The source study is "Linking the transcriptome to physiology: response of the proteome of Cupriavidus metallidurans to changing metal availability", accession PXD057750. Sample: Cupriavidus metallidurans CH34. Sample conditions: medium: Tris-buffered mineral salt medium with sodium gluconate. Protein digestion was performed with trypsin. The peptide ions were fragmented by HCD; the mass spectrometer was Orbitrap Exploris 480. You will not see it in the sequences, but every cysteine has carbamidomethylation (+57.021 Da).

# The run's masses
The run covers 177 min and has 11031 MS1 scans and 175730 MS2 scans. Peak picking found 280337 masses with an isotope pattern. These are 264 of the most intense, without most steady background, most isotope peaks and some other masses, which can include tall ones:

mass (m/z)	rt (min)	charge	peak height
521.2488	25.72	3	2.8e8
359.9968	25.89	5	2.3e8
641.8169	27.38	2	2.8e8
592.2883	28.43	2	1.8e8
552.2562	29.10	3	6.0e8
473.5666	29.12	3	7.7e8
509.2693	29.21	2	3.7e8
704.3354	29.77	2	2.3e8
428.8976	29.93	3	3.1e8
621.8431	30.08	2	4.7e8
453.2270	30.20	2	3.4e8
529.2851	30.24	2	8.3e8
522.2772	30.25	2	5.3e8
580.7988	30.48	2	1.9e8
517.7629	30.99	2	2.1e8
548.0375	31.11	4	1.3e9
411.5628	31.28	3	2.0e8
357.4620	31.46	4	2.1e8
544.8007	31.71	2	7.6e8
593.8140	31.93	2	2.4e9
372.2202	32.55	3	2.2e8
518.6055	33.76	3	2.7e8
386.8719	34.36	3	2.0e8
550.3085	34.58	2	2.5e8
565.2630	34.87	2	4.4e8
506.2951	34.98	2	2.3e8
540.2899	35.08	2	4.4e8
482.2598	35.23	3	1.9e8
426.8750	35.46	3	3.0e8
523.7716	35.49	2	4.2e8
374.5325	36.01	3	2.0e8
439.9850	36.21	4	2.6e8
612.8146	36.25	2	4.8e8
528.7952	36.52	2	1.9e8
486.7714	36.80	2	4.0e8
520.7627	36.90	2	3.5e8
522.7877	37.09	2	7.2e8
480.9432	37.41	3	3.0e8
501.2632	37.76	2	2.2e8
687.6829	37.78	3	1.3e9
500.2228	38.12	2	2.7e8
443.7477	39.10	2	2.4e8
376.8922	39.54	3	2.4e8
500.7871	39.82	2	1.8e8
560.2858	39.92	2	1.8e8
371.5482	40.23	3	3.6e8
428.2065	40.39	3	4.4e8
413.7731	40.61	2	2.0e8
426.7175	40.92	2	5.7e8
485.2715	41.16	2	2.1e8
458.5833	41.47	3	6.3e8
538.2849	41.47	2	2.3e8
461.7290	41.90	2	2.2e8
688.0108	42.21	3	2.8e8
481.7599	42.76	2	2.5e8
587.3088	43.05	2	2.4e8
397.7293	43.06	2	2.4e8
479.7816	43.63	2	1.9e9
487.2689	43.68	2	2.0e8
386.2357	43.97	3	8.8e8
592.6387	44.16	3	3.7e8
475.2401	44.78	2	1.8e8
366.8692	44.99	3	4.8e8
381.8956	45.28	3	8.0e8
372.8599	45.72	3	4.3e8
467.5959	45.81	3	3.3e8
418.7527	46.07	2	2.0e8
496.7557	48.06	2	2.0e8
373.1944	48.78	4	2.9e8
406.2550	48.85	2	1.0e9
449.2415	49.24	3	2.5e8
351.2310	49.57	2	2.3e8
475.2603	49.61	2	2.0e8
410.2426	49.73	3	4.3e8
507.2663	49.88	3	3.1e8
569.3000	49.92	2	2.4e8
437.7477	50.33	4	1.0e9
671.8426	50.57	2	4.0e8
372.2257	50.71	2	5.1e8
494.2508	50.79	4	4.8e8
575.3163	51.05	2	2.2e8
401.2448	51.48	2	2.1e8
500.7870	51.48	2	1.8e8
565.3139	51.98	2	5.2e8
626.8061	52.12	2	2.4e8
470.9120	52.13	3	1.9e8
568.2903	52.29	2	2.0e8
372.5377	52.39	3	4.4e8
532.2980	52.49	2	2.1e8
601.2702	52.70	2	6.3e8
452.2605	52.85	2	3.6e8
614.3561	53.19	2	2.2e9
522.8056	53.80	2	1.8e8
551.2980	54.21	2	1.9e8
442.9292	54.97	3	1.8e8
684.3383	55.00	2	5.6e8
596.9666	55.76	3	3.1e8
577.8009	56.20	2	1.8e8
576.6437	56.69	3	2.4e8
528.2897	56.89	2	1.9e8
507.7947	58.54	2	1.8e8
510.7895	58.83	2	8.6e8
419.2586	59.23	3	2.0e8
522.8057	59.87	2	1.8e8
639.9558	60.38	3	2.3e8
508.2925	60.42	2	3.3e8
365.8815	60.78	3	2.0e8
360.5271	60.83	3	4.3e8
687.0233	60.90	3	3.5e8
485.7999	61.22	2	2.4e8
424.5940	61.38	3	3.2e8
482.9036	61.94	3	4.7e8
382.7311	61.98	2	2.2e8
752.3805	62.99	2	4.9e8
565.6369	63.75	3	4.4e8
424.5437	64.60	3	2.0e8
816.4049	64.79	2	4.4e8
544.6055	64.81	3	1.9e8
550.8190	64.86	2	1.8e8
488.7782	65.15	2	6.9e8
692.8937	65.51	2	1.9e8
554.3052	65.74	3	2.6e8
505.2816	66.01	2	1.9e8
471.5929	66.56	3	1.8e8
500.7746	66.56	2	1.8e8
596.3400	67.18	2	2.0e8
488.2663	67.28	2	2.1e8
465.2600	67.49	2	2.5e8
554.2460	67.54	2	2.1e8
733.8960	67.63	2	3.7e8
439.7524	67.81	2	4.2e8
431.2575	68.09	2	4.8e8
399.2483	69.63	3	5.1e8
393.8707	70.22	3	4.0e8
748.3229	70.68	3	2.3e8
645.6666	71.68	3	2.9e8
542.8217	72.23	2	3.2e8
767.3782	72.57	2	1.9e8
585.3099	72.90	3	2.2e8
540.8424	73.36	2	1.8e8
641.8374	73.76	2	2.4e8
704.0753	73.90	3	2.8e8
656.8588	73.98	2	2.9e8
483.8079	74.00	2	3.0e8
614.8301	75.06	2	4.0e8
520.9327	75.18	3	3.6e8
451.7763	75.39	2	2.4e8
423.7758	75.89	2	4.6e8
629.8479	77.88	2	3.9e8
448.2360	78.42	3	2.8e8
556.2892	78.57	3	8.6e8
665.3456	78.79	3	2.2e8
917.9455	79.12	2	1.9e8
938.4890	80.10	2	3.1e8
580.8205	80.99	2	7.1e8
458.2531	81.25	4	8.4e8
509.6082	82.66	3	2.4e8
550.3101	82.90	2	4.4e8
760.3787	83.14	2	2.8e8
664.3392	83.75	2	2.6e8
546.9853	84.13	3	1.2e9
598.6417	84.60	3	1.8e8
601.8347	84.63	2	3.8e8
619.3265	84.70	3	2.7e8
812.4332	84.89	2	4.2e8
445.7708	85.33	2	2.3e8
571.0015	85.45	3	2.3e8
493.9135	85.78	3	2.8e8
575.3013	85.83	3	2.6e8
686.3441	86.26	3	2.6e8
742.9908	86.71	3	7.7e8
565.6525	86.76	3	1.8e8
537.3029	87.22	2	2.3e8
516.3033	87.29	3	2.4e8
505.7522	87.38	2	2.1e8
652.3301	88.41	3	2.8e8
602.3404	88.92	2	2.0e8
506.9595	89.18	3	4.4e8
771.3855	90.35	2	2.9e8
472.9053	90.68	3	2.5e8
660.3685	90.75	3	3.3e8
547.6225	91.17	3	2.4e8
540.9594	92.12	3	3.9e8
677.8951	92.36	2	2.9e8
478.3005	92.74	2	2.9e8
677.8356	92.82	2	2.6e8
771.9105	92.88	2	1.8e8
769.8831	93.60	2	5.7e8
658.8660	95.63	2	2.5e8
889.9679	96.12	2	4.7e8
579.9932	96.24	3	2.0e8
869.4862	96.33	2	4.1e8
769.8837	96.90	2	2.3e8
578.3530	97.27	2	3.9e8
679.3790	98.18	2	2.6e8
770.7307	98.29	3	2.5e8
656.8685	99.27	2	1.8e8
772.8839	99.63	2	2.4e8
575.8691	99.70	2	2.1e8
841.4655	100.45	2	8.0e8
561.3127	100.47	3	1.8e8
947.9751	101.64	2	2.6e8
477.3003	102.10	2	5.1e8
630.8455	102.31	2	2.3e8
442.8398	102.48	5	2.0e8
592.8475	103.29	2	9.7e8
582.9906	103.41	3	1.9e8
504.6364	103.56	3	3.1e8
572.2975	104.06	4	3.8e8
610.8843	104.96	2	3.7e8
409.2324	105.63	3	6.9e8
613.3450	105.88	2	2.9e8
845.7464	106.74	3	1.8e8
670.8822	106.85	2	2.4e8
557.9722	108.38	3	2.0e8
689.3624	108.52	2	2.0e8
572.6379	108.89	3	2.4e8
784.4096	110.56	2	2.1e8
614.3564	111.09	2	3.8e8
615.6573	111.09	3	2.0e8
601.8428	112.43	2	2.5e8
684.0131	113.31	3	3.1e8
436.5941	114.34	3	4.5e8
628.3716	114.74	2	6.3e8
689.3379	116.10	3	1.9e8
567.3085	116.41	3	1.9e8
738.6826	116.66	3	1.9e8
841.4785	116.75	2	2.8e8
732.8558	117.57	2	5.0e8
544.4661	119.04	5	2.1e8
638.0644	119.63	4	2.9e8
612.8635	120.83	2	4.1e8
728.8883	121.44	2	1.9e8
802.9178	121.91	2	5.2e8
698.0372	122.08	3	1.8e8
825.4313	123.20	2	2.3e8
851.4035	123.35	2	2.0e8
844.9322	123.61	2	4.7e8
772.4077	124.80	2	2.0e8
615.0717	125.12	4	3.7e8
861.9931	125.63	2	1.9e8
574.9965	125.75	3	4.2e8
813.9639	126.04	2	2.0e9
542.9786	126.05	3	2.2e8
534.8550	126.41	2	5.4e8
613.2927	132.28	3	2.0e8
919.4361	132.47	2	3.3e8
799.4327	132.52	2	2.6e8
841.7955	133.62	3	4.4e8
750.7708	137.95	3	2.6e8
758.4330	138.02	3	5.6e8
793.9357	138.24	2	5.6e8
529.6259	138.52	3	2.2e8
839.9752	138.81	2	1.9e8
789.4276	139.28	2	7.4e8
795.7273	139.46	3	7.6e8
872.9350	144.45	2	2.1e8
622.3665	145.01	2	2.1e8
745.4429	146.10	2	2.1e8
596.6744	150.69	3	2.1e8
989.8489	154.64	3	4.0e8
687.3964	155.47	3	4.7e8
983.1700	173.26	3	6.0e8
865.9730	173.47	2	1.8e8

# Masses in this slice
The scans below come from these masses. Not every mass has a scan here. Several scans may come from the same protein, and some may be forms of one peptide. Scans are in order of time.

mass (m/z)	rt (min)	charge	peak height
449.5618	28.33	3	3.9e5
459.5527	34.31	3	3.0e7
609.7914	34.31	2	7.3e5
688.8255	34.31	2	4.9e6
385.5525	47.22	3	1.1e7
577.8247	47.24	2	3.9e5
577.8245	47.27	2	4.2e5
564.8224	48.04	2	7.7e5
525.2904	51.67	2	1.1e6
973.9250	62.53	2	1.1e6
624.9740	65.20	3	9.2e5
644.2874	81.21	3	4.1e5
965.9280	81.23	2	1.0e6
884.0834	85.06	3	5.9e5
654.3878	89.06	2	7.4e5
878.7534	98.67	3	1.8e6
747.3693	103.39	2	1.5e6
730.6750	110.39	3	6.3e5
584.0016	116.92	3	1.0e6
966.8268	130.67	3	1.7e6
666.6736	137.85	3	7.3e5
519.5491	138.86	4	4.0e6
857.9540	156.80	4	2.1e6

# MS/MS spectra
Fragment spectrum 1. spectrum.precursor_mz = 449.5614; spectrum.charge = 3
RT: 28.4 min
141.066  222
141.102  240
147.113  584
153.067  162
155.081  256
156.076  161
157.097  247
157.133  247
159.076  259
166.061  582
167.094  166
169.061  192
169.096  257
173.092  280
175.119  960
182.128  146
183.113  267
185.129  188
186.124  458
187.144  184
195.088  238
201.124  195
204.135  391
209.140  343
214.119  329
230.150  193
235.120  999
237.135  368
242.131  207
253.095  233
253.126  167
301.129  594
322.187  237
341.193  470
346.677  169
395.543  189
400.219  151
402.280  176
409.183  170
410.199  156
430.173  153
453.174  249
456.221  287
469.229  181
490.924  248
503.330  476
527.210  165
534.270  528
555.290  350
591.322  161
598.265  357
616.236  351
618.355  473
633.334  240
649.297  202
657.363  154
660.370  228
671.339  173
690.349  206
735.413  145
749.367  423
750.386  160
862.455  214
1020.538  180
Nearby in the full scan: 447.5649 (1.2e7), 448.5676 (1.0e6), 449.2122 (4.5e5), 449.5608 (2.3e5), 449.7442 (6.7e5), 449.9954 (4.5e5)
Possible identities: {"YHEADLDTVRK": "very strong, 99%"}
Peak identities: 301.129 is b2 | 147.113 is y1 | 503.330 is y4 | 618.355 is y5 | 616.236 is b5 | 402.280 is y3 | 430.173 is b3

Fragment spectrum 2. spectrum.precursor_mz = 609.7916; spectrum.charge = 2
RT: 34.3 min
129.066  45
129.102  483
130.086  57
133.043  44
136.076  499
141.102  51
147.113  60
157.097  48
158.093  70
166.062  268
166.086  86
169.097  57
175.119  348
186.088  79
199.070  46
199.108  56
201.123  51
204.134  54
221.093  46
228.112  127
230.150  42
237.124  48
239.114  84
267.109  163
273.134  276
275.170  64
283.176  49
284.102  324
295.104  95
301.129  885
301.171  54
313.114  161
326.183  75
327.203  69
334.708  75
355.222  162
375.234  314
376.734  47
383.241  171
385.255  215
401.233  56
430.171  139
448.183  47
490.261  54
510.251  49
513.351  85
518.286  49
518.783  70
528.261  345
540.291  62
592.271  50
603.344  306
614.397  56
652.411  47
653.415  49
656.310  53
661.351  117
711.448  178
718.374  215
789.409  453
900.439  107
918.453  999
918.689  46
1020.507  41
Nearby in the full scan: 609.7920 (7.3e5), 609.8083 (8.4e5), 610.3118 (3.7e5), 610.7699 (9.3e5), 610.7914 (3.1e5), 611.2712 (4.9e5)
Against scan 1, the neutral mass is about 128.09 Da lighter. Shared peaks include scan 1's b2 and b3. Shifted by that mass: that scan's y4 to 375.234 (y3 here), y5 to 490.261 (y4 here).
Possible identities: {"YHEADLDTVR": "very strong, 99%"}
Peak identities: 918.453 is y8 | 301.129 is b2 | 136.076 is imm. Y | 789.409 is y7 | 175.119 is y1 | 528.261 is y9(2+) | 375.234 is y3 | 603.344 is y5 | 273.134 is a2 | 718.374 is y6 | 267.109 is HE internal | 430.171 is b3 | 900.439 is y8-H2O | 239.114 is HE-CO internal | 158.093 is y1-NH3 | 490.261 is y4 | 201.123 is TV internal

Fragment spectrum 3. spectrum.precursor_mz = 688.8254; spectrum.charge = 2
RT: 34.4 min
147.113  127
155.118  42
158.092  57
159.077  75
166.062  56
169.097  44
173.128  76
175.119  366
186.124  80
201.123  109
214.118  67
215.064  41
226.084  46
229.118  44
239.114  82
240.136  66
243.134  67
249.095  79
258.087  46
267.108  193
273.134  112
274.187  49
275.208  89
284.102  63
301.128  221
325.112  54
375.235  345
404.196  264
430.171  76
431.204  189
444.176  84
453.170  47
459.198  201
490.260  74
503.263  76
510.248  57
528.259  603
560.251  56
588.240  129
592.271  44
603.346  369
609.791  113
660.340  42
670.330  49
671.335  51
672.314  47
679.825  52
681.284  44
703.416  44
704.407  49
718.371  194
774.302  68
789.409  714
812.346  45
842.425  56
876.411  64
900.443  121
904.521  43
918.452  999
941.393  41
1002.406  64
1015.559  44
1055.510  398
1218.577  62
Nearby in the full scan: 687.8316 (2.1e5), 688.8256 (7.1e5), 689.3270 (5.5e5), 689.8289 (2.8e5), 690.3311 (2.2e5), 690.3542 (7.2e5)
Relative to scan 2, this peptide measures about 158.07 Da heavier. The two peak together, so the shorter may have broken off the longer in the ion source. Recurring here: that scan's y1, y3, y4, y5, y6, y7, y8 and y9(2+). Shifted by that mass: that scan's b2 to 459.198 (b4 here), b3 to 588.240 (b5 here).
Possible identities: {"SAYHEADLDTVR": "very strong, 99%"}
Peak identities: 918.452 is y8 | 789.409 is y7 | 528.259 is y9(2+) | 1055.510 is y9 | 603.346 is y5 | 175.119 is y1 | 375.235 is y3 | 301.128 is YH internal | 459.198 is b4 | 718.371 is y6 | 267.108 is HE internal | 431.204 is a4 | 588.240 is b5 | 900.443 is y8-H2O | 609.791 is y10(2+) | 273.134 is YH-CO internal | 201.123 is TV internal | 239.114 is HE-CO internal | 173.128 is TV-CO internal | 430.171 is YHE internal | 159.077 is b2 | 490.260 is y4 | 774.302 is b7 | 1218.577 is y10 | 158.092 is y1-NH3 | 679.825 is parent-H2O(2+) | 274.187 is y2 | 453.170 is HEAD internal | 229.118 is DL internal

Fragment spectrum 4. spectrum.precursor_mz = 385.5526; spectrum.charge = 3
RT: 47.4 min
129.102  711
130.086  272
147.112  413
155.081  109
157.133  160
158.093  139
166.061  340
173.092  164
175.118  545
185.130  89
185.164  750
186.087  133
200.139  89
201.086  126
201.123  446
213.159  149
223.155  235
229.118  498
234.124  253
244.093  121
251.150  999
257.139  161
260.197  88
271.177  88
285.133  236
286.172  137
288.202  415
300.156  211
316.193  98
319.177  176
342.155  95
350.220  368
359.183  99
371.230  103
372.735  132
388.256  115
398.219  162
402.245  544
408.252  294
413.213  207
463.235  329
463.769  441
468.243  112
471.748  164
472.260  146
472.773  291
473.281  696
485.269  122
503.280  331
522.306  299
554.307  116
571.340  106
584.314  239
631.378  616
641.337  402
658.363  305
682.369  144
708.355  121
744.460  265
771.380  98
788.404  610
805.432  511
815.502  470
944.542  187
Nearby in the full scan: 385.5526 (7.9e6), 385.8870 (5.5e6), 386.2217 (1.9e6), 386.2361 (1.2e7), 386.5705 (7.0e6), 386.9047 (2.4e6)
Possible identities: {"VLHFGQANIR": "very strong, 99%"}
Peak identities: 185.164 is a2 | 473.281 is y4 | 788.404 is y7-NH3 | 175.118 is y1 | 402.245 is y3 | 805.432 is y7 | 288.202 is y2 | 641.337 is y6-NH3 | 350.220 is b3 | 463.235 is y8-NH3(2+) | 658.363 is y6 | 584.314 is y5-NH3 | 471.748 is y8(2+) | 398.219 is LHF internal | 213.159 is b2 | 682.369 is b6 | 158.093 is y1-NH3 | 554.307 is b5 | 342.155 is HFG internal | 271.177 is y2-NH3
Probable co-eluting peptide: IVEAIKDQLK, 3+, precursor 386.24. Ions: 147.112 is y1 | 260.197 is y2 | 388.256 is y3 | 503.280 is y4 | 631.378 is y5 | 744.460 is y6 | 815.502 is y7 | 944.542 is y8

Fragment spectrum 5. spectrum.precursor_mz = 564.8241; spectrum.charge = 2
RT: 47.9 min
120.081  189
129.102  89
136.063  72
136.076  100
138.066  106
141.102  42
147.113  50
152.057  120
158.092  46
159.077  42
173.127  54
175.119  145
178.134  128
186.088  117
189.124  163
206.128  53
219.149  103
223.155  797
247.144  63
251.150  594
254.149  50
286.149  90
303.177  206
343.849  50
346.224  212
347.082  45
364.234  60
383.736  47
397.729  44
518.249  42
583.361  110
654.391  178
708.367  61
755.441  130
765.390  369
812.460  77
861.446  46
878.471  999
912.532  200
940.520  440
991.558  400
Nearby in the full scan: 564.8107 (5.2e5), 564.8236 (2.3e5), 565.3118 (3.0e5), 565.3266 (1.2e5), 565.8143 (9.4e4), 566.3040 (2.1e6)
Possible identities: {"IREIAATGQLG": "moderate, 80%"}
Peak identities: 940.520 is b9 | 912.532 is a9 | 654.391 is b6 | 189.124 is y2 | 755.441 is b7 | 583.361 is b5 | 812.460 is b8 | 397.729 is b8-H2O(2+)

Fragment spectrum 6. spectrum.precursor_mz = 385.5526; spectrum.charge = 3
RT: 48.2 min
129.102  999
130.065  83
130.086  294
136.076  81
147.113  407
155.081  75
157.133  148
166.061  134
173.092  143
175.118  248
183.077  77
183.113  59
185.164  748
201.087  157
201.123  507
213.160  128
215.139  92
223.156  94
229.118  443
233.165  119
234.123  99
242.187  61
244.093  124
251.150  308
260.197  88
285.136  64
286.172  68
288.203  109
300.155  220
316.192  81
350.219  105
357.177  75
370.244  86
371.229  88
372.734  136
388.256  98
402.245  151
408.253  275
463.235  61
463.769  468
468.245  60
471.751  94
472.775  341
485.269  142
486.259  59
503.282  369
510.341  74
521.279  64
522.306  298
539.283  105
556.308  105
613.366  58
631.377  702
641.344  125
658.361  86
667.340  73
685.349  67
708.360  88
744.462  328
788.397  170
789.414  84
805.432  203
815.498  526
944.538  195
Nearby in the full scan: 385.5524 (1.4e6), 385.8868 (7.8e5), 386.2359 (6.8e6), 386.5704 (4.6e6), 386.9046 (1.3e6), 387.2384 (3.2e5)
Same precursor as scan 4. The peaks in common include scan 4's b2, b3, y1, y2, y3, y6, y7 and y8(2+).
Possible identities: {"VLHFGQANIR": "very strong, 99%"}
Peak identities: 185.164 is a2 | 175.118 is y1 | 805.432 is y7 | 788.397 is y7-NH3 | 402.245 is y3 | 213.160 is b2 | 641.344 is y6-NH3 | 288.203 is y2 | 350.219 is b3 | 471.751 is y8(2+) | 658.361 is y6 | 463.235 is y8-NH3(2+)
Probable co-eluting peptide: IVEAIKDQLK, 3+, precursor 386.24. Ions: 147.113 is y1 | 260.197 is y2 | 388.256 is y3 | 503.282 is y4 | 631.377 is y5 | 744.462 is y6 | 815.498 is y7 | 944.538 is y8

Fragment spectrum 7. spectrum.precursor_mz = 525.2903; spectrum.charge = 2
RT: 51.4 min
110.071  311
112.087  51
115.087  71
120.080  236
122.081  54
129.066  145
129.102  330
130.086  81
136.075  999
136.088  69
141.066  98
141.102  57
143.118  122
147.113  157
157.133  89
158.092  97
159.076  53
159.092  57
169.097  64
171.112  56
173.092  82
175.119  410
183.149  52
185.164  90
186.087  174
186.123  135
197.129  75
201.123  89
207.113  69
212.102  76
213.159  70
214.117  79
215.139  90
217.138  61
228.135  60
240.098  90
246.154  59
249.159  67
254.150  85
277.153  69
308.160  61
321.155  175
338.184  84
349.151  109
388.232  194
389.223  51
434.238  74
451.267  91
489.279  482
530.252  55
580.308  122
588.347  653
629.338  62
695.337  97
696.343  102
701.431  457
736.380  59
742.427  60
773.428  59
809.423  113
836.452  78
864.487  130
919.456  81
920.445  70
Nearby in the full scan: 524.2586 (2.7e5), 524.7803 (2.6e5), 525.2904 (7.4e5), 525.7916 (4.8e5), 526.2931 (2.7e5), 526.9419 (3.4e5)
Possible identities: {"GGAYLVTGVGR": "very strong, 99%"}
Peak identities: 136.075 is imm. Y | 588.347 is y6 | 489.279 is y5 | 701.431 is y7 | 175.119 is y1 | 388.232 is y4 | 321.155 is a4 | 186.087 is b3 | 129.066 is GA internal | 864.487 is y8 | 349.151 is b4 | 141.066 is TG-H2O internal | 158.092 is a3 | 185.164 is LV-CO internal | 201.123 is VT internal | 214.117 is GVG internal | 213.159 is LV internal | 277.153 is YL internal | 249.159 is YL-CO internal | 159.076 is TG internal | 112.087 is imm. R-NH3

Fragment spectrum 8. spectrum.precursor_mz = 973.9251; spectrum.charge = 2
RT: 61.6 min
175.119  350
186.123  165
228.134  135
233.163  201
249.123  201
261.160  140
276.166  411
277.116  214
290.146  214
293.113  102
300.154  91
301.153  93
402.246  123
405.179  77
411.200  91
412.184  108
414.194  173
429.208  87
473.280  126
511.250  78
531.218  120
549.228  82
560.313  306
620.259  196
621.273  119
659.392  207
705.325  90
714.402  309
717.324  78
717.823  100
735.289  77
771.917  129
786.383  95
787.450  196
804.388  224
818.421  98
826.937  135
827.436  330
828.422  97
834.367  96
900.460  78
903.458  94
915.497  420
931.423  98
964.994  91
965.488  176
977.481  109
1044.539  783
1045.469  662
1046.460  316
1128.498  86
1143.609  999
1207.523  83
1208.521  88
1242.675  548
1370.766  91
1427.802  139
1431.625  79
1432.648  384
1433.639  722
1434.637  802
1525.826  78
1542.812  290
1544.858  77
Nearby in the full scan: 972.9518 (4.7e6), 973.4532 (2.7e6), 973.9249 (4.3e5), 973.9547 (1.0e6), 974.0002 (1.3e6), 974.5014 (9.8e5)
Possible identities: {"FIYETTM(ox)PNVDASGDDR": "very strong, 99%"}
Peak identities: 1045.469 is y10 | 175.119 is y1 | 290.146 is y2 | 233.163 is a2 | 620.259 is y6 | 261.160 is b2 | 531.218 is y5-H2O | 834.367 is y8 | 1128.498 is y11-CH4SO | 549.228 is y5 | 405.179 is y3 | 735.289 is y7

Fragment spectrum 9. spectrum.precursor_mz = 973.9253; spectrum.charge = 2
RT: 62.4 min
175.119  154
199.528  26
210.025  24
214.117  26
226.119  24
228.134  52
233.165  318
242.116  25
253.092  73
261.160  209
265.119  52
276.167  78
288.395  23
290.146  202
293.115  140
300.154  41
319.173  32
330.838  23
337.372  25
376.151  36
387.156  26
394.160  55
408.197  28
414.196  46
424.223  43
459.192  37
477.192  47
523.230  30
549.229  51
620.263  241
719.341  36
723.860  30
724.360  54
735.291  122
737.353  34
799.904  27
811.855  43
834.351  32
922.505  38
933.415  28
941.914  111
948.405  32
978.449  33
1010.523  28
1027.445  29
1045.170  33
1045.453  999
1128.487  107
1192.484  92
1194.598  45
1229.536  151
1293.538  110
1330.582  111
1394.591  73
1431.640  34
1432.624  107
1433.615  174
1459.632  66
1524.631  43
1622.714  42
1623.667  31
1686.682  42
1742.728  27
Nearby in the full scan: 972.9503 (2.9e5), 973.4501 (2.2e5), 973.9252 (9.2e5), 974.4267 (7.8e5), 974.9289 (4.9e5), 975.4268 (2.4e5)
Same precursor as scan 8. Recurring here: that scan's b2, y1, y2, y5, y6, y7, y8 and y10.
Possible identities: {"FIYETTM(ox)PNVDASGDDR": "very strong, 99%"}
Peak identities: 1045.453 is y10 | 233.165 is a2 | 620.263 is y6 | 261.160 is b2 | 290.146 is y2 | 175.119 is y1 | 1229.536 is y12-CH4SO | 293.115 is YE internal | 735.291 is y7 | 1330.582 is y13-CH4SO | 1293.538 is y12 | 1128.487 is y11-CH4SO | 1192.484 is y11 | 1394.591 is y13 | 1459.632 is y14-CH4SO | 394.160 is YET internal | 265.119 is YE-CO internal | 549.229 is y5 | 424.223 is b3 | 1686.682 is y15 | 376.151 is YET-H2O internal | 737.353 is b6-H2O | 834.351 is y8 | 948.405 is y9 | 523.230 is y10(2+) | 1027.445 is y10-H2O | 214.117 is NV internal

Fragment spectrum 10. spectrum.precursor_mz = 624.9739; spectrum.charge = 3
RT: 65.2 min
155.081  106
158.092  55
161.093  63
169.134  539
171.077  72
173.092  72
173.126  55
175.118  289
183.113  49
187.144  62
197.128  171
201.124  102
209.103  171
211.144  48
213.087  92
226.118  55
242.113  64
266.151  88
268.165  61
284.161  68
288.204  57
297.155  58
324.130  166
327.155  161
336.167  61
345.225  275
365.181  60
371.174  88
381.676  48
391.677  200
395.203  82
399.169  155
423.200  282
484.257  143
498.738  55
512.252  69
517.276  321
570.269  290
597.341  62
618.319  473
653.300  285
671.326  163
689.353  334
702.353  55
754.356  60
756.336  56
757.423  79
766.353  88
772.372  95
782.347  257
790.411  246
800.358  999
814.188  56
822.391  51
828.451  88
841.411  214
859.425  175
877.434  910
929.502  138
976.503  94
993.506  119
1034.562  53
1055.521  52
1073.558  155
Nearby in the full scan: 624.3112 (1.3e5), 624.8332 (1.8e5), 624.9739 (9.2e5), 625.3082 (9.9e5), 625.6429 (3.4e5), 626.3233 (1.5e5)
Possible identities: {"HADVFTEPVSTATGDVAR": "very strong, 99%"}
Peak identities: 800.358 is b7 | 877.434 is y9 | 169.134 is PV-CO internal | 618.319 is y6 | 689.353 is y7 | 517.276 is y5 | 570.269 is b5 | 175.118 is y1 | 653.300 is b6-H2O | 423.200 is b4 | 345.225 is y3 | 782.347 is b7-H2O | 790.411 is y8 | 391.677 is b7-H2O(2+) | 859.425 is y9-H2O | 197.128 is PV internal | 209.103 is b2 | 324.130 is b3 | 671.326 is b6 | 327.155 is b6-H2O(2+) | 1073.558 is y11 | 155.081 is TA-H2O internal | 976.503 is y10 | 266.151 is PVS-H2O internal | 395.203 is a4 | 173.092 is TA internal | 284.161 is PVS internal | 336.167 is b6(2+) | 158.092 is y1-NH3 | 498.738 is b9(2+)

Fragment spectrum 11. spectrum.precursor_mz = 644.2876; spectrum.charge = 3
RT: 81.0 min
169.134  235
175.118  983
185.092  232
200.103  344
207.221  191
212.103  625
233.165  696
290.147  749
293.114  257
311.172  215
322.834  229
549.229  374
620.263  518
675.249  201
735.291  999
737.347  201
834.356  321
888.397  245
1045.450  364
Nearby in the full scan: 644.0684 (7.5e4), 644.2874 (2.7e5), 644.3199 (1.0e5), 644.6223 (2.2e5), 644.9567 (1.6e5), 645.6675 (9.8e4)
Compared with scan 8, the neutral mass is about 15.99 Da lighter. Recurring here: that scan's y1, y2, y5, y6, y7, y8 and y10.
Possible identities: {"FIYETTMPNVDASGDDR": "strong, 90%"}
Peak identities: 735.291 is y7 | 175.118 is y1 | 290.147 is y2 | 233.165 is a2 | 212.103 is PN internal | 620.263 is y6 | 549.229 is y5 | 1045.450 is y10 | 834.356 is y8 | 293.114 is YE internal | 311.172 is PNV internal | 737.347 is b6-H2O

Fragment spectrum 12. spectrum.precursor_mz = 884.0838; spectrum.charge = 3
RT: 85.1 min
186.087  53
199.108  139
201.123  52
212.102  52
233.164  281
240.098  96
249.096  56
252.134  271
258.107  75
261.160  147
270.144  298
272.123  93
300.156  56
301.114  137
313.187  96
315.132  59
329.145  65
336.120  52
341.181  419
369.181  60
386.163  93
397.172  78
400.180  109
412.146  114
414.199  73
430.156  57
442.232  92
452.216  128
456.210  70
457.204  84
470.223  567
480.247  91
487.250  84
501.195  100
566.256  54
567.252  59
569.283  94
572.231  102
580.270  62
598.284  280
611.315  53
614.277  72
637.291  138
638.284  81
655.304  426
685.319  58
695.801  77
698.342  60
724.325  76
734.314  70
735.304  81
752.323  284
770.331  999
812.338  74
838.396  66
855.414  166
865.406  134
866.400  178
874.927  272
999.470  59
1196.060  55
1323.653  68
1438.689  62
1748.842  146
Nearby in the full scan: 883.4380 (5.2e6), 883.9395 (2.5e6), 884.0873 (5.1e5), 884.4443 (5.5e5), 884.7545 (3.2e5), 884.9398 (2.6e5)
Compared with scan 9, this peptide measures about 703.39 Da heavier. The peaks in common include scan 9's b2. Moved by the same mass, divided by the ion's charge: that scan's y6 to 1323.653 (y12 here), y7 to 1438.689 (y13 here), y10 to 1748.842 (y16 here), y10(2+) to 874.927 (y16(2+) here).
Possible identities: {"FIYETTM(ox)PNVDASGDDRYAEIVK": "weak, 60%"}
Peak identities: 233.164 is a2 | 874.927 is y16(2+) | 261.160 is b2 | 1748.842 is y16 | 1323.653 is y12 | 838.396 is b7-CH4SO | 1438.689 is y13

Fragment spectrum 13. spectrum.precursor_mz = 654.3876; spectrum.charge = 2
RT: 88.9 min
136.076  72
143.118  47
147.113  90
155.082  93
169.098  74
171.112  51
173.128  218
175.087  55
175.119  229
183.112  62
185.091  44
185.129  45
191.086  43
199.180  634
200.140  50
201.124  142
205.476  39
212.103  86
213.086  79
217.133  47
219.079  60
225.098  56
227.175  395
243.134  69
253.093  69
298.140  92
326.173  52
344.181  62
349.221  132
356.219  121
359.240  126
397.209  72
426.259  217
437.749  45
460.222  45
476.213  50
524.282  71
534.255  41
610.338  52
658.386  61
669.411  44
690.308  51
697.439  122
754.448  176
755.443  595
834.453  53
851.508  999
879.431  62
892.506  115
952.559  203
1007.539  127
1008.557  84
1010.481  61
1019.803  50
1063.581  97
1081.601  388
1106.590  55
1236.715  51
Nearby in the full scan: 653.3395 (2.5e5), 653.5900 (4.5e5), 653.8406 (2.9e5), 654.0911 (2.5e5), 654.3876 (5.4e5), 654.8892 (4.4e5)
Possible identities: {"IIETPGPGALLAR": "very strong, 99%"}
Peak identities: 851.508 is y9 | 199.180 is a2 | 227.175 is b2 | 1081.601 is y11 | 175.119 is y1 | 426.259 is y9(2+) | 952.559 is y10 | 754.448 is y8 | 349.221 is y7(2+) | 359.240 is y3 | 697.439 is y7 | 356.219 is b3 | 1063.581 is y11-H2O | 155.082 is PG internal | 212.103 is GPG internal | 243.134 is IE internal | 344.181 is IET internal | 326.173 is IET-H2O internal | 185.129 is AL internal

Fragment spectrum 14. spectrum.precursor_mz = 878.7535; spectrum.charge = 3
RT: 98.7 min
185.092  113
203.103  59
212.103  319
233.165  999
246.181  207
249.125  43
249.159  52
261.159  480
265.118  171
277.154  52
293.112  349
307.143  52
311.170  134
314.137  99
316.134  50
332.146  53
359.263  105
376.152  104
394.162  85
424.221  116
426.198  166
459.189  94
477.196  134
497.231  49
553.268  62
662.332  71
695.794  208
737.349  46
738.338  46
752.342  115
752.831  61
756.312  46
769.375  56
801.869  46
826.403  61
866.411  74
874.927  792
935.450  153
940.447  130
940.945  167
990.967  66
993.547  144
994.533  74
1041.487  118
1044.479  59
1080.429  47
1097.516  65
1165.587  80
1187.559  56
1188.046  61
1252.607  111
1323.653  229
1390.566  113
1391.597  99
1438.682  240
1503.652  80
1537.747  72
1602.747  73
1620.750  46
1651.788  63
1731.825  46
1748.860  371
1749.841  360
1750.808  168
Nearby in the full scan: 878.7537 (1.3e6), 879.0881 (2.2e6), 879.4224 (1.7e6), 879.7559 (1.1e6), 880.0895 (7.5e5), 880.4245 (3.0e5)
Compared with scan 11, this peptide measures about 703.40 Da heavier. Moved by the same mass: that scan's y2 to 993.547 (y8 here), y5 to 1252.607 (y11 here), y6 to 1323.653 (y12 here), y7 to 1438.682 (y13 here), y8 to 1537.747 (y14 here).
Possible identities: {"FIYETTMPNVDASGDDRYAEIVK": "very strong, 99%"}
Peak identities: 233.165 is a2 | 874.927 is y16(2+) | 261.159 is b2 | 1748.860 is y16 | 293.112 is YE internal | 212.103 is PN internal | 1438.682 is y13 | 1323.653 is y12 | 246.181 is y2 | 265.118 is YE-CO internal | 940.945 is y17(2+) isotope | 426.198 is PNVD internal | 993.547 is y8 | 311.170 is PNV internal | 940.447 is y17(2+) | 1041.487 is y19(2+) | 424.221 is b3 | 185.092 is TT-H2O internal | 1252.607 is y11 | 359.263 is y3 | 376.152 is YET-H2O internal | 314.137 is ETT-H2O internal | 394.162 is YET internal | 1165.587 is y10 | 866.411 is y16-NH3(2+) | 1537.747 is y14 | 662.332 is y12(2+) | 990.967 is y18(2+) | 1097.516 is b9 | 1651.788 is y15 | 553.268 is b4 | 826.403 is y15(2+) | 203.103 is TT internal | 1187.559 is y21(2+) | 769.375 is y14(2+) | 332.146 is ETT internal | 249.159 is IY-CO internal | 277.154 is IY internal | 737.349 is b6-H2O | 1731.825 is y16-NH3

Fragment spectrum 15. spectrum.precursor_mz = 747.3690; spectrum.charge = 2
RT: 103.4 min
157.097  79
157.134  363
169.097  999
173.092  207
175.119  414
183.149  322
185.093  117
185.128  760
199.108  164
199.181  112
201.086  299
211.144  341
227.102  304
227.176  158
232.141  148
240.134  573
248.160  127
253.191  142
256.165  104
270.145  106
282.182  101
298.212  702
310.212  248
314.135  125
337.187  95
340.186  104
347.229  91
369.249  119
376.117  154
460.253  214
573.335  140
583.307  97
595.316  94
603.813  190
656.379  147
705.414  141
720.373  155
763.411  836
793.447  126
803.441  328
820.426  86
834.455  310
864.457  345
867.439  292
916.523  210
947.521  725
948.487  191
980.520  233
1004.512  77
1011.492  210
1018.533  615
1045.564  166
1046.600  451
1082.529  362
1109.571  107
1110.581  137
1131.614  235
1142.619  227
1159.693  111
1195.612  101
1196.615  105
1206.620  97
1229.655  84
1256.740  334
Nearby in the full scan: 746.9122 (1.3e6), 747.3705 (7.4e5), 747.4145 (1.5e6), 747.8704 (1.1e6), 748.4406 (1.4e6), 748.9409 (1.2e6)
Possible identities: {"AESPELFM(ox)LGLDR": "strong, 90%"}
Peak identities: 175.119 is y1 | 803.441 is y7-CH4SO | 201.086 is b2 | 867.439 is y7 | 980.520 is y8 | 1142.619 is y10-CH4SO | 460.253 is y4 | 916.523 is y8-CH4SO | 173.092 is a2 | 603.813 is y10(2+) | 1045.564 is y9-CH4SO | 720.373 is y6 | 573.335 is y5 | 1110.581 is y9 isotope | 1109.571 is y9 | 1206.620 is y10 | 1229.655 is y11-CH4SO
Probable co-eluting peptide: ALLLAM(ox)TPASYIGR, 2+, precursor 746.91. Ions: 185.128 is b2 | 232.141 is y2 | 298.212 is b3 | 595.316 is y5 | 763.411 is y7 | 864.457 is y8 | 1011.492 is y9 | 1082.529 is y10 | 1195.612 is y11

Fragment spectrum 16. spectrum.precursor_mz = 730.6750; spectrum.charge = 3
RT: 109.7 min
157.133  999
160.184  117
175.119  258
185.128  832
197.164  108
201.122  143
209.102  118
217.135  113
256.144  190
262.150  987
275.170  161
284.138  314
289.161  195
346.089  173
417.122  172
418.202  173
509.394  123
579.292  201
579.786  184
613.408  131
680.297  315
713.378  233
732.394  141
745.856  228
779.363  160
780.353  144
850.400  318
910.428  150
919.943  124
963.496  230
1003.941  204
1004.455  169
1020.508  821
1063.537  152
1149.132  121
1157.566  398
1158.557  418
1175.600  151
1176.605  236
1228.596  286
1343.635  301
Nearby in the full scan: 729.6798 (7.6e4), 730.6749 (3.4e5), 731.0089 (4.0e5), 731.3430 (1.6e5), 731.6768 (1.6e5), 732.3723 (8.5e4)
Possible identities: {"LAADDDVFDAHGLAVFDENR": "very strong, 99%"}
Peak identities: 157.133 is a2 | 185.128 is b2 | 1020.508 is y9 | 1157.566 is y10 | 850.400 is y7 | 680.297 is y5 | 1343.635 is y12 | 1228.596 is y11 | 175.119 is y1 | 963.496 is y8 | 745.856 is y13(2+) | 579.292 is y10(2+) | 289.161 is y2 | 418.202 is y3 | 346.089 is DDD internal | 417.122 is ADDD internal | 779.363 is y6 | 910.428 is y16(2+) | 209.102 is AH internal

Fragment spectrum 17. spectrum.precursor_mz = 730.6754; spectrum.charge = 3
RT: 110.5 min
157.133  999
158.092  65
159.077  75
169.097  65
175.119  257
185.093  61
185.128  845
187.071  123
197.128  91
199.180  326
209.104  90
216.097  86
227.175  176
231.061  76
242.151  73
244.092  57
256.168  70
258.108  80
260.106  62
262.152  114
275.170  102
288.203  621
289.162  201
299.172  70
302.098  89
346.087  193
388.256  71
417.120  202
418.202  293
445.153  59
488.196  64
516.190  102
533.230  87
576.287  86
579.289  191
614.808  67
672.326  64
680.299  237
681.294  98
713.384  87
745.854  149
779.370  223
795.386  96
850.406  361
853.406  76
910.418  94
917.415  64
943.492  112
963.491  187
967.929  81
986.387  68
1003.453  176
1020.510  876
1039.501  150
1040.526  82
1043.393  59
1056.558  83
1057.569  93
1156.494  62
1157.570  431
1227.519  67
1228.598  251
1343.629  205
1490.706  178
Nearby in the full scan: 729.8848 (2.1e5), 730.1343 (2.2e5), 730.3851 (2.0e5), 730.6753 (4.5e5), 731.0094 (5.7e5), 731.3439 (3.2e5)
The same precursor as scan 16. Shared peaks include that scan's y8, y9, y10, y10(2+), y11, y12, y13(2+) and y16(2+).
Possible identities: {"LAADDDVFDAHGLAVFDENR": "very strong, 99%"}
Peak identities: 157.133 is a2 | 1020.510 is y9 | 185.128 is b2 | 1157.570 is y10 | 850.406 is y7 | 418.202 is y3 | 175.119 is y1 | 1228.598 is y11 | 680.299 is y5 | 779.370 is y6 | 1343.629 is y12 | 289.162 is y2 | 346.087 is DDD internal | 579.289 is y10(2+) | 963.491 is y8 | 1490.706 is y13 | 1003.453 is y18(2+) | 745.854 is y13(2+) | 187.071 is AD internal | 795.386 is y14(2+) | 910.418 is y16(2+) | 209.104 is AH internal | 302.098 is ADD internal | 533.230 is y4 | 216.097 is EN-CO internal | 967.929 is y17(2+) | 258.108 is AAD internal | 231.061 is DD internal | 159.077 is AD-CO internal | 242.151 is GLA internal | 256.168 is b3 | 1227.519 is b12 | 614.808 is y11(2+) | 158.092 is y1-NH3 | 672.326 is y12(2+) | 244.092 is EN internal

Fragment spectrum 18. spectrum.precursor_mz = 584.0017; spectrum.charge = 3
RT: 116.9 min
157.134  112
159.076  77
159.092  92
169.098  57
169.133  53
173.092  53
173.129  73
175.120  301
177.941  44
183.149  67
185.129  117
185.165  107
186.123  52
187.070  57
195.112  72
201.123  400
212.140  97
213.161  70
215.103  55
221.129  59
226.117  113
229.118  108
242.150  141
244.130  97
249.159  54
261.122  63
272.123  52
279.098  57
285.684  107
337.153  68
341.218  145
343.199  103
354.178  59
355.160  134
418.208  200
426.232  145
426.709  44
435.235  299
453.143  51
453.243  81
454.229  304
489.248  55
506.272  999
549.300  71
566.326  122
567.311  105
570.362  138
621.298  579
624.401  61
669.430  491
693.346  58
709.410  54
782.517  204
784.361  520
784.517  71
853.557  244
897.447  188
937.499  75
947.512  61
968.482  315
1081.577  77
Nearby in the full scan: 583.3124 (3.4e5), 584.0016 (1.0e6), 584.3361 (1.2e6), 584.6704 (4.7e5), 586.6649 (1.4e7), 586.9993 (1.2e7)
Possible identities: {"KTVLQVLALYDAPYR": "very strong, 99%"}
Peak identities: 506.272 is y4 | 621.298 is y5 | 784.361 is y6 | 669.430 is b6 | 201.123 is TV internal | 968.482 is y8 | 175.120 is y1 | 435.235 is y3 | 853.557 is b8 | 782.517 is b7 | 418.208 is y3-NH3 | 897.447 is y7 | 341.218 is VLQ internal | 242.150 is LQ internal | 570.362 is b5 | 185.129 is LA internal | 157.134 is LA-CO internal | 285.684 is b5(2+) | 185.165 is VL-CO internal | 212.140 is b2-H2O | 1081.577 is y9 | 159.076 is DA-CO internal | 173.129 is TV-CO internal | 213.161 is VL internal | 261.122 is PY internal | 187.070 is DA internal | 279.098 is YD internal | 169.098 is AP internal | 489.248 is y4-NH3

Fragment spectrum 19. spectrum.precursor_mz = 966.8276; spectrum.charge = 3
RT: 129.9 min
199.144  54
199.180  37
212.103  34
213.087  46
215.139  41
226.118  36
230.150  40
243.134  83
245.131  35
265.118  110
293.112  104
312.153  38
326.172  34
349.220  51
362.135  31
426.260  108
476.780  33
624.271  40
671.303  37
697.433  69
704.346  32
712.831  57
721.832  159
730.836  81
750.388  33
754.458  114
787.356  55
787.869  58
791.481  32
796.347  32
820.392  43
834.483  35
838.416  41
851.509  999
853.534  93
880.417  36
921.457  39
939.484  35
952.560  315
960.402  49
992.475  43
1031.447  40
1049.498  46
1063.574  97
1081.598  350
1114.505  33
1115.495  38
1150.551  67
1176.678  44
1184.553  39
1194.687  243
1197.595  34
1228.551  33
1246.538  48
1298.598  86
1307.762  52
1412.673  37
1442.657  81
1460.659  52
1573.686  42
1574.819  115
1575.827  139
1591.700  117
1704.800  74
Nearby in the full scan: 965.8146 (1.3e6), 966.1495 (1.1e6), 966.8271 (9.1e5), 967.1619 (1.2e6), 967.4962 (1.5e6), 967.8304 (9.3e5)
Against scan 13, the neutral mass is about 1590.70 Da heavier. Recurring here: that scan's y7, y7(2+), y8, y9, y9(2+), y10 and y11.
Possible identities: {"YESAATAEHAGGTLTMIIETPGPGALLAR": "strong, 90%"}
Peak identities: 851.509 is y9 | 1081.598 is y11 | 952.560 is y10 | 1194.687 is y12 | 721.832 is b15-H2O(2+) | 1591.700 is b16 | 754.458 is y8 | 265.118 is a2 | 426.260 is y9(2+) | 293.112 is b2 | 1063.574 is y11-H2O | 243.134 is IE internal | 730.836 is b15(2+) | 1442.657 is b15-H2O | 1704.800 is b17 | 697.433 is y7 | 787.356 is b16-H2O(2+) | 1307.762 is y13 | 1460.659 is b15 | 349.220 is y7(2+) | 960.402 is b9 | 1246.538 is b13 | 1176.678 is y12-H2O | 1573.686 is b16-H2O | 215.139 is TL internal | 1031.447 is b10 | 671.303 is b14-H2O(2+) | 226.118 is PGA internal | 834.483 is y9-NH3 | 245.131 is MI internal | 212.103 is GPG internal | 476.780 is y10(2+) | 796.347 is b16(2+) | 362.135 is b3-H2O

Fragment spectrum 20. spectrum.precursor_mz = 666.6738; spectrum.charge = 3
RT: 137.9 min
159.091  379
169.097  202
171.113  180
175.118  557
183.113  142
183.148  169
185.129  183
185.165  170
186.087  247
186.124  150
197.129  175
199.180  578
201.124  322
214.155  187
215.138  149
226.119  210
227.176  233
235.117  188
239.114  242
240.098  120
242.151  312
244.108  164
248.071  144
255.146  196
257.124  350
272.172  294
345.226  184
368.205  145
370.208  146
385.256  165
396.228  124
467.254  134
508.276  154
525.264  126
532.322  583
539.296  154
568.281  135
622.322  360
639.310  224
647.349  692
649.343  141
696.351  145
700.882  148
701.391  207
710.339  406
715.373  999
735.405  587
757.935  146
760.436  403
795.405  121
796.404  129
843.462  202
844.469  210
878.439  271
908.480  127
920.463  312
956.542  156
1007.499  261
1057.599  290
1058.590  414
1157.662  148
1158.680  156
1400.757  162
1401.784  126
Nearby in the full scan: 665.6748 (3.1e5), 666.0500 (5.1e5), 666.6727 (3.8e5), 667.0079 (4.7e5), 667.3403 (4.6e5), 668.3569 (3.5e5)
Possible identities: {"FAPHWAPALSCLDFLPR": "very strong, 99%"}
Peak identities: 647.349 is y5 | 532.322 is y4 | 175.118 is y1 | 710.339 is b6 | 760.436 is y6 | 159.091 is imm. W | 920.463 is y7 | 272.172 is y2 | 878.439 is b8 | 1007.499 is y8 | 639.310 is b5 | 255.146 is y2-NH3 | 385.256 is y3

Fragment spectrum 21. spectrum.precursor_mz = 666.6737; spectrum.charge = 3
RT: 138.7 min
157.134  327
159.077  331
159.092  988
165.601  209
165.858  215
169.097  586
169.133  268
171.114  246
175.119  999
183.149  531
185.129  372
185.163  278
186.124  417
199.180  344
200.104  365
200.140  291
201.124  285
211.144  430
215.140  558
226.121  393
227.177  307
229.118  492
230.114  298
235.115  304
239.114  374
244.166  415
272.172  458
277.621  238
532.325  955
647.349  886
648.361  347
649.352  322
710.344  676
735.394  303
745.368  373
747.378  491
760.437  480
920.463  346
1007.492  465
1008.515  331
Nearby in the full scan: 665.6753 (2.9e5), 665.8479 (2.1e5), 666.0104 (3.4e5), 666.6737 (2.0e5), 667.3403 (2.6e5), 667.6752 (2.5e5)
The same precursor as scan 20. The peaks in common include that scan's b6, y1, y2, y4, y5, y6, y7 and y8.
Possible identities: {"FAPHWAPALSCLDFLPR": "very strong, 99%"}
Peak identities: 175.119 is y1 | 159.092 is imm. W | 532.325 is y4 | 647.349 is y5 | 710.344 is b6 | 760.437 is y6 | 1007.492 is y8 | 272.172 is y2 | 920.463 is y7

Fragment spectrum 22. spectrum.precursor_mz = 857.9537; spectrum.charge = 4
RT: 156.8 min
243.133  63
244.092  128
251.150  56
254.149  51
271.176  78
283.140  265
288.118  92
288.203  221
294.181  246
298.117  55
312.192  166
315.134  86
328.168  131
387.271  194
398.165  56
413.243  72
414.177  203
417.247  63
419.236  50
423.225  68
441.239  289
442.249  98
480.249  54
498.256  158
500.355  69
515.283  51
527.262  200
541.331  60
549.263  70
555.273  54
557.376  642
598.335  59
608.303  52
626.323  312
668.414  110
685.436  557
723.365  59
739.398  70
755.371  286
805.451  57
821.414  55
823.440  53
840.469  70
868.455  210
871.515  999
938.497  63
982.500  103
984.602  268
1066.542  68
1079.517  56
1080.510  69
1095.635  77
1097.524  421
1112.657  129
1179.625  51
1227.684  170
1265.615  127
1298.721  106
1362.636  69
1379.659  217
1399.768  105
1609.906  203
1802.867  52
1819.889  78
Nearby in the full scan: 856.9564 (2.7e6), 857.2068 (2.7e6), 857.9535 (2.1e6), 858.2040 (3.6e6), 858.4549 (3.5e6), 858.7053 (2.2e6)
Possible identities: {"FEHLVEINDPANPTLEPLTADQLWQGLVLR": "very strong, 99%"}
Peak identities: 871.515 is y7 | 557.376 is y5 | 685.436 is y6 | 1097.524 is b9 | 626.323 is b5 | 755.371 is b6 | 984.602 is y8 | 283.140 is PAN internal | 294.181 is PTL-H2O internal | 288.203 is y2 | 1379.659 is b12 | 868.455 is b7 | 1609.906 is y14 | 414.177 is b3 | 527.262 is b4 | 387.271 is y3 | 1227.684 is y10 | 312.192 is PTL internal | 498.256 is PLTAD internal | 1112.657 is y9 | 244.092 is DQ internal | 1265.615 is b11 | 668.414 is y6-NH3 | 1298.721 is y11 | 1399.768 is y12 | 982.500 is b8 | 288.118 is TAD internal | 1819.889 is b16 | 271.176 is y2-NH3 | 1095.635 is y9-NH3 | 549.263 is b9(2+) | 1362.636 is b12-NH3 | 500.355 is y4 | 243.133 is EI internal | 598.335 is a5 | 805.451 is y14(2+) | 1079.517 is b9-H2O | 251.150 is HL internal | 398.165 is NDPA internal | 1802.867 is b16-NH3

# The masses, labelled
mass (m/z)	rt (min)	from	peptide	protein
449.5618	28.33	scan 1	YHEADLDTVRK	DUF1857 family protein (Q1LNK1)
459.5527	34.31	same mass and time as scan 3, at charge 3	SAYHEADLDTVR	DUF1857 family protein (Q1LNK1)
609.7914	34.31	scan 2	YHEADLDTVR	DUF1857 family protein (Q1LNK1)
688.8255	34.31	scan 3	SAYHEADLDTVR	DUF1857 family protein (Q1LNK1)
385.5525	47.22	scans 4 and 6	VLHFGQANIR	DUF1857 family protein (Q1LNK1)
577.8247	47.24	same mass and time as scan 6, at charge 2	VLHFGQANIR	DUF1857 family protein (Q1LNK1)
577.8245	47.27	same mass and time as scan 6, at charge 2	VLHFGQANIR	DUF1857 family protein (Q1LNK1)
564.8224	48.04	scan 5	IREIAATGQLG (uncertain)	DUF1857 family protein (Q1LNK1), if the peptide is right
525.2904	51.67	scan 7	GGAYLVTGVGR	DUF1653 domain-containing protein (Q1LAY7)
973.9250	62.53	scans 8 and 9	FIYETTM(ox)PNVDASGDDR	DUF1857 family protein (Q1LNK1)
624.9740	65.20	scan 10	HADVFTEPVSTATGDVAR	DUF1653 domain-containing protein (Q1LAY7)
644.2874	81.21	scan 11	FIYETTMPNVDASGDDR	DUF1857 family protein (Q1LNK1)
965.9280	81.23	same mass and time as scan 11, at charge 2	FIYETTMPNVDASGDDR	DUF1857 family protein (Q1LNK1)
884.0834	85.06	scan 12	FIYETTM(ox)PNVDASGDDRYAEIVK (uncertain)	DUF1857 family protein (Q1LNK1), if the peptide is right
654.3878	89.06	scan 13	IIETPGPGALLAR	DUF1857 family protein (Q1LNK1)
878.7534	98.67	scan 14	FIYETTMPNVDASGDDRYAEIVK	DUF1857 family protein (Q1LNK1)
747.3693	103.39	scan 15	AESPELFM(ox)LGLDR	DUF1857 family protein (Q1LNK1)
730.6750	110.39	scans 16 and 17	LAADDDVFDAHGLAVFDENR	DUF1653 domain-containing protein (Q1LAY7)
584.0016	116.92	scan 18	KTVLQVLALYDAPYR	DUF1653 domain-containing protein (Q1LAY7)
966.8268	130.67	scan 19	YESAATAEHAGGTLTMIIETPGPGALLAR	DUF1857 family protein (Q1LNK1)
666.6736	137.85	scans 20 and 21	FAPHWAPALSCLDFLPR	DUF1653 domain-containing protein (Q1LAY7)
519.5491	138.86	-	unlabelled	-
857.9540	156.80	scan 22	FEHLVEINDPANPTLEPLTADQLWQGLVLR	DUF1857 family protein (Q1LNK1)

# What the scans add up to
- Scans 1, 2, 3, 4, 6, 8, 9, 11, 13, 14, 15, 19 and 22: 10 peptides of DUF1857 family protein (Rmet_1392, Q1LNK1). These scans cover residues 39-81, 95-104 and 117-181 of its 192 residues. Scans 5 and 12 may belong here too.
- Scans 7, 10, 16, 17, 18, 20 and 21: 5 peptides of DUF1653 domain-containing protein (Rmet_5830, Q1LAY7). These scans cover residues 127-137, 161-210 and 305-324 of its 389 residues.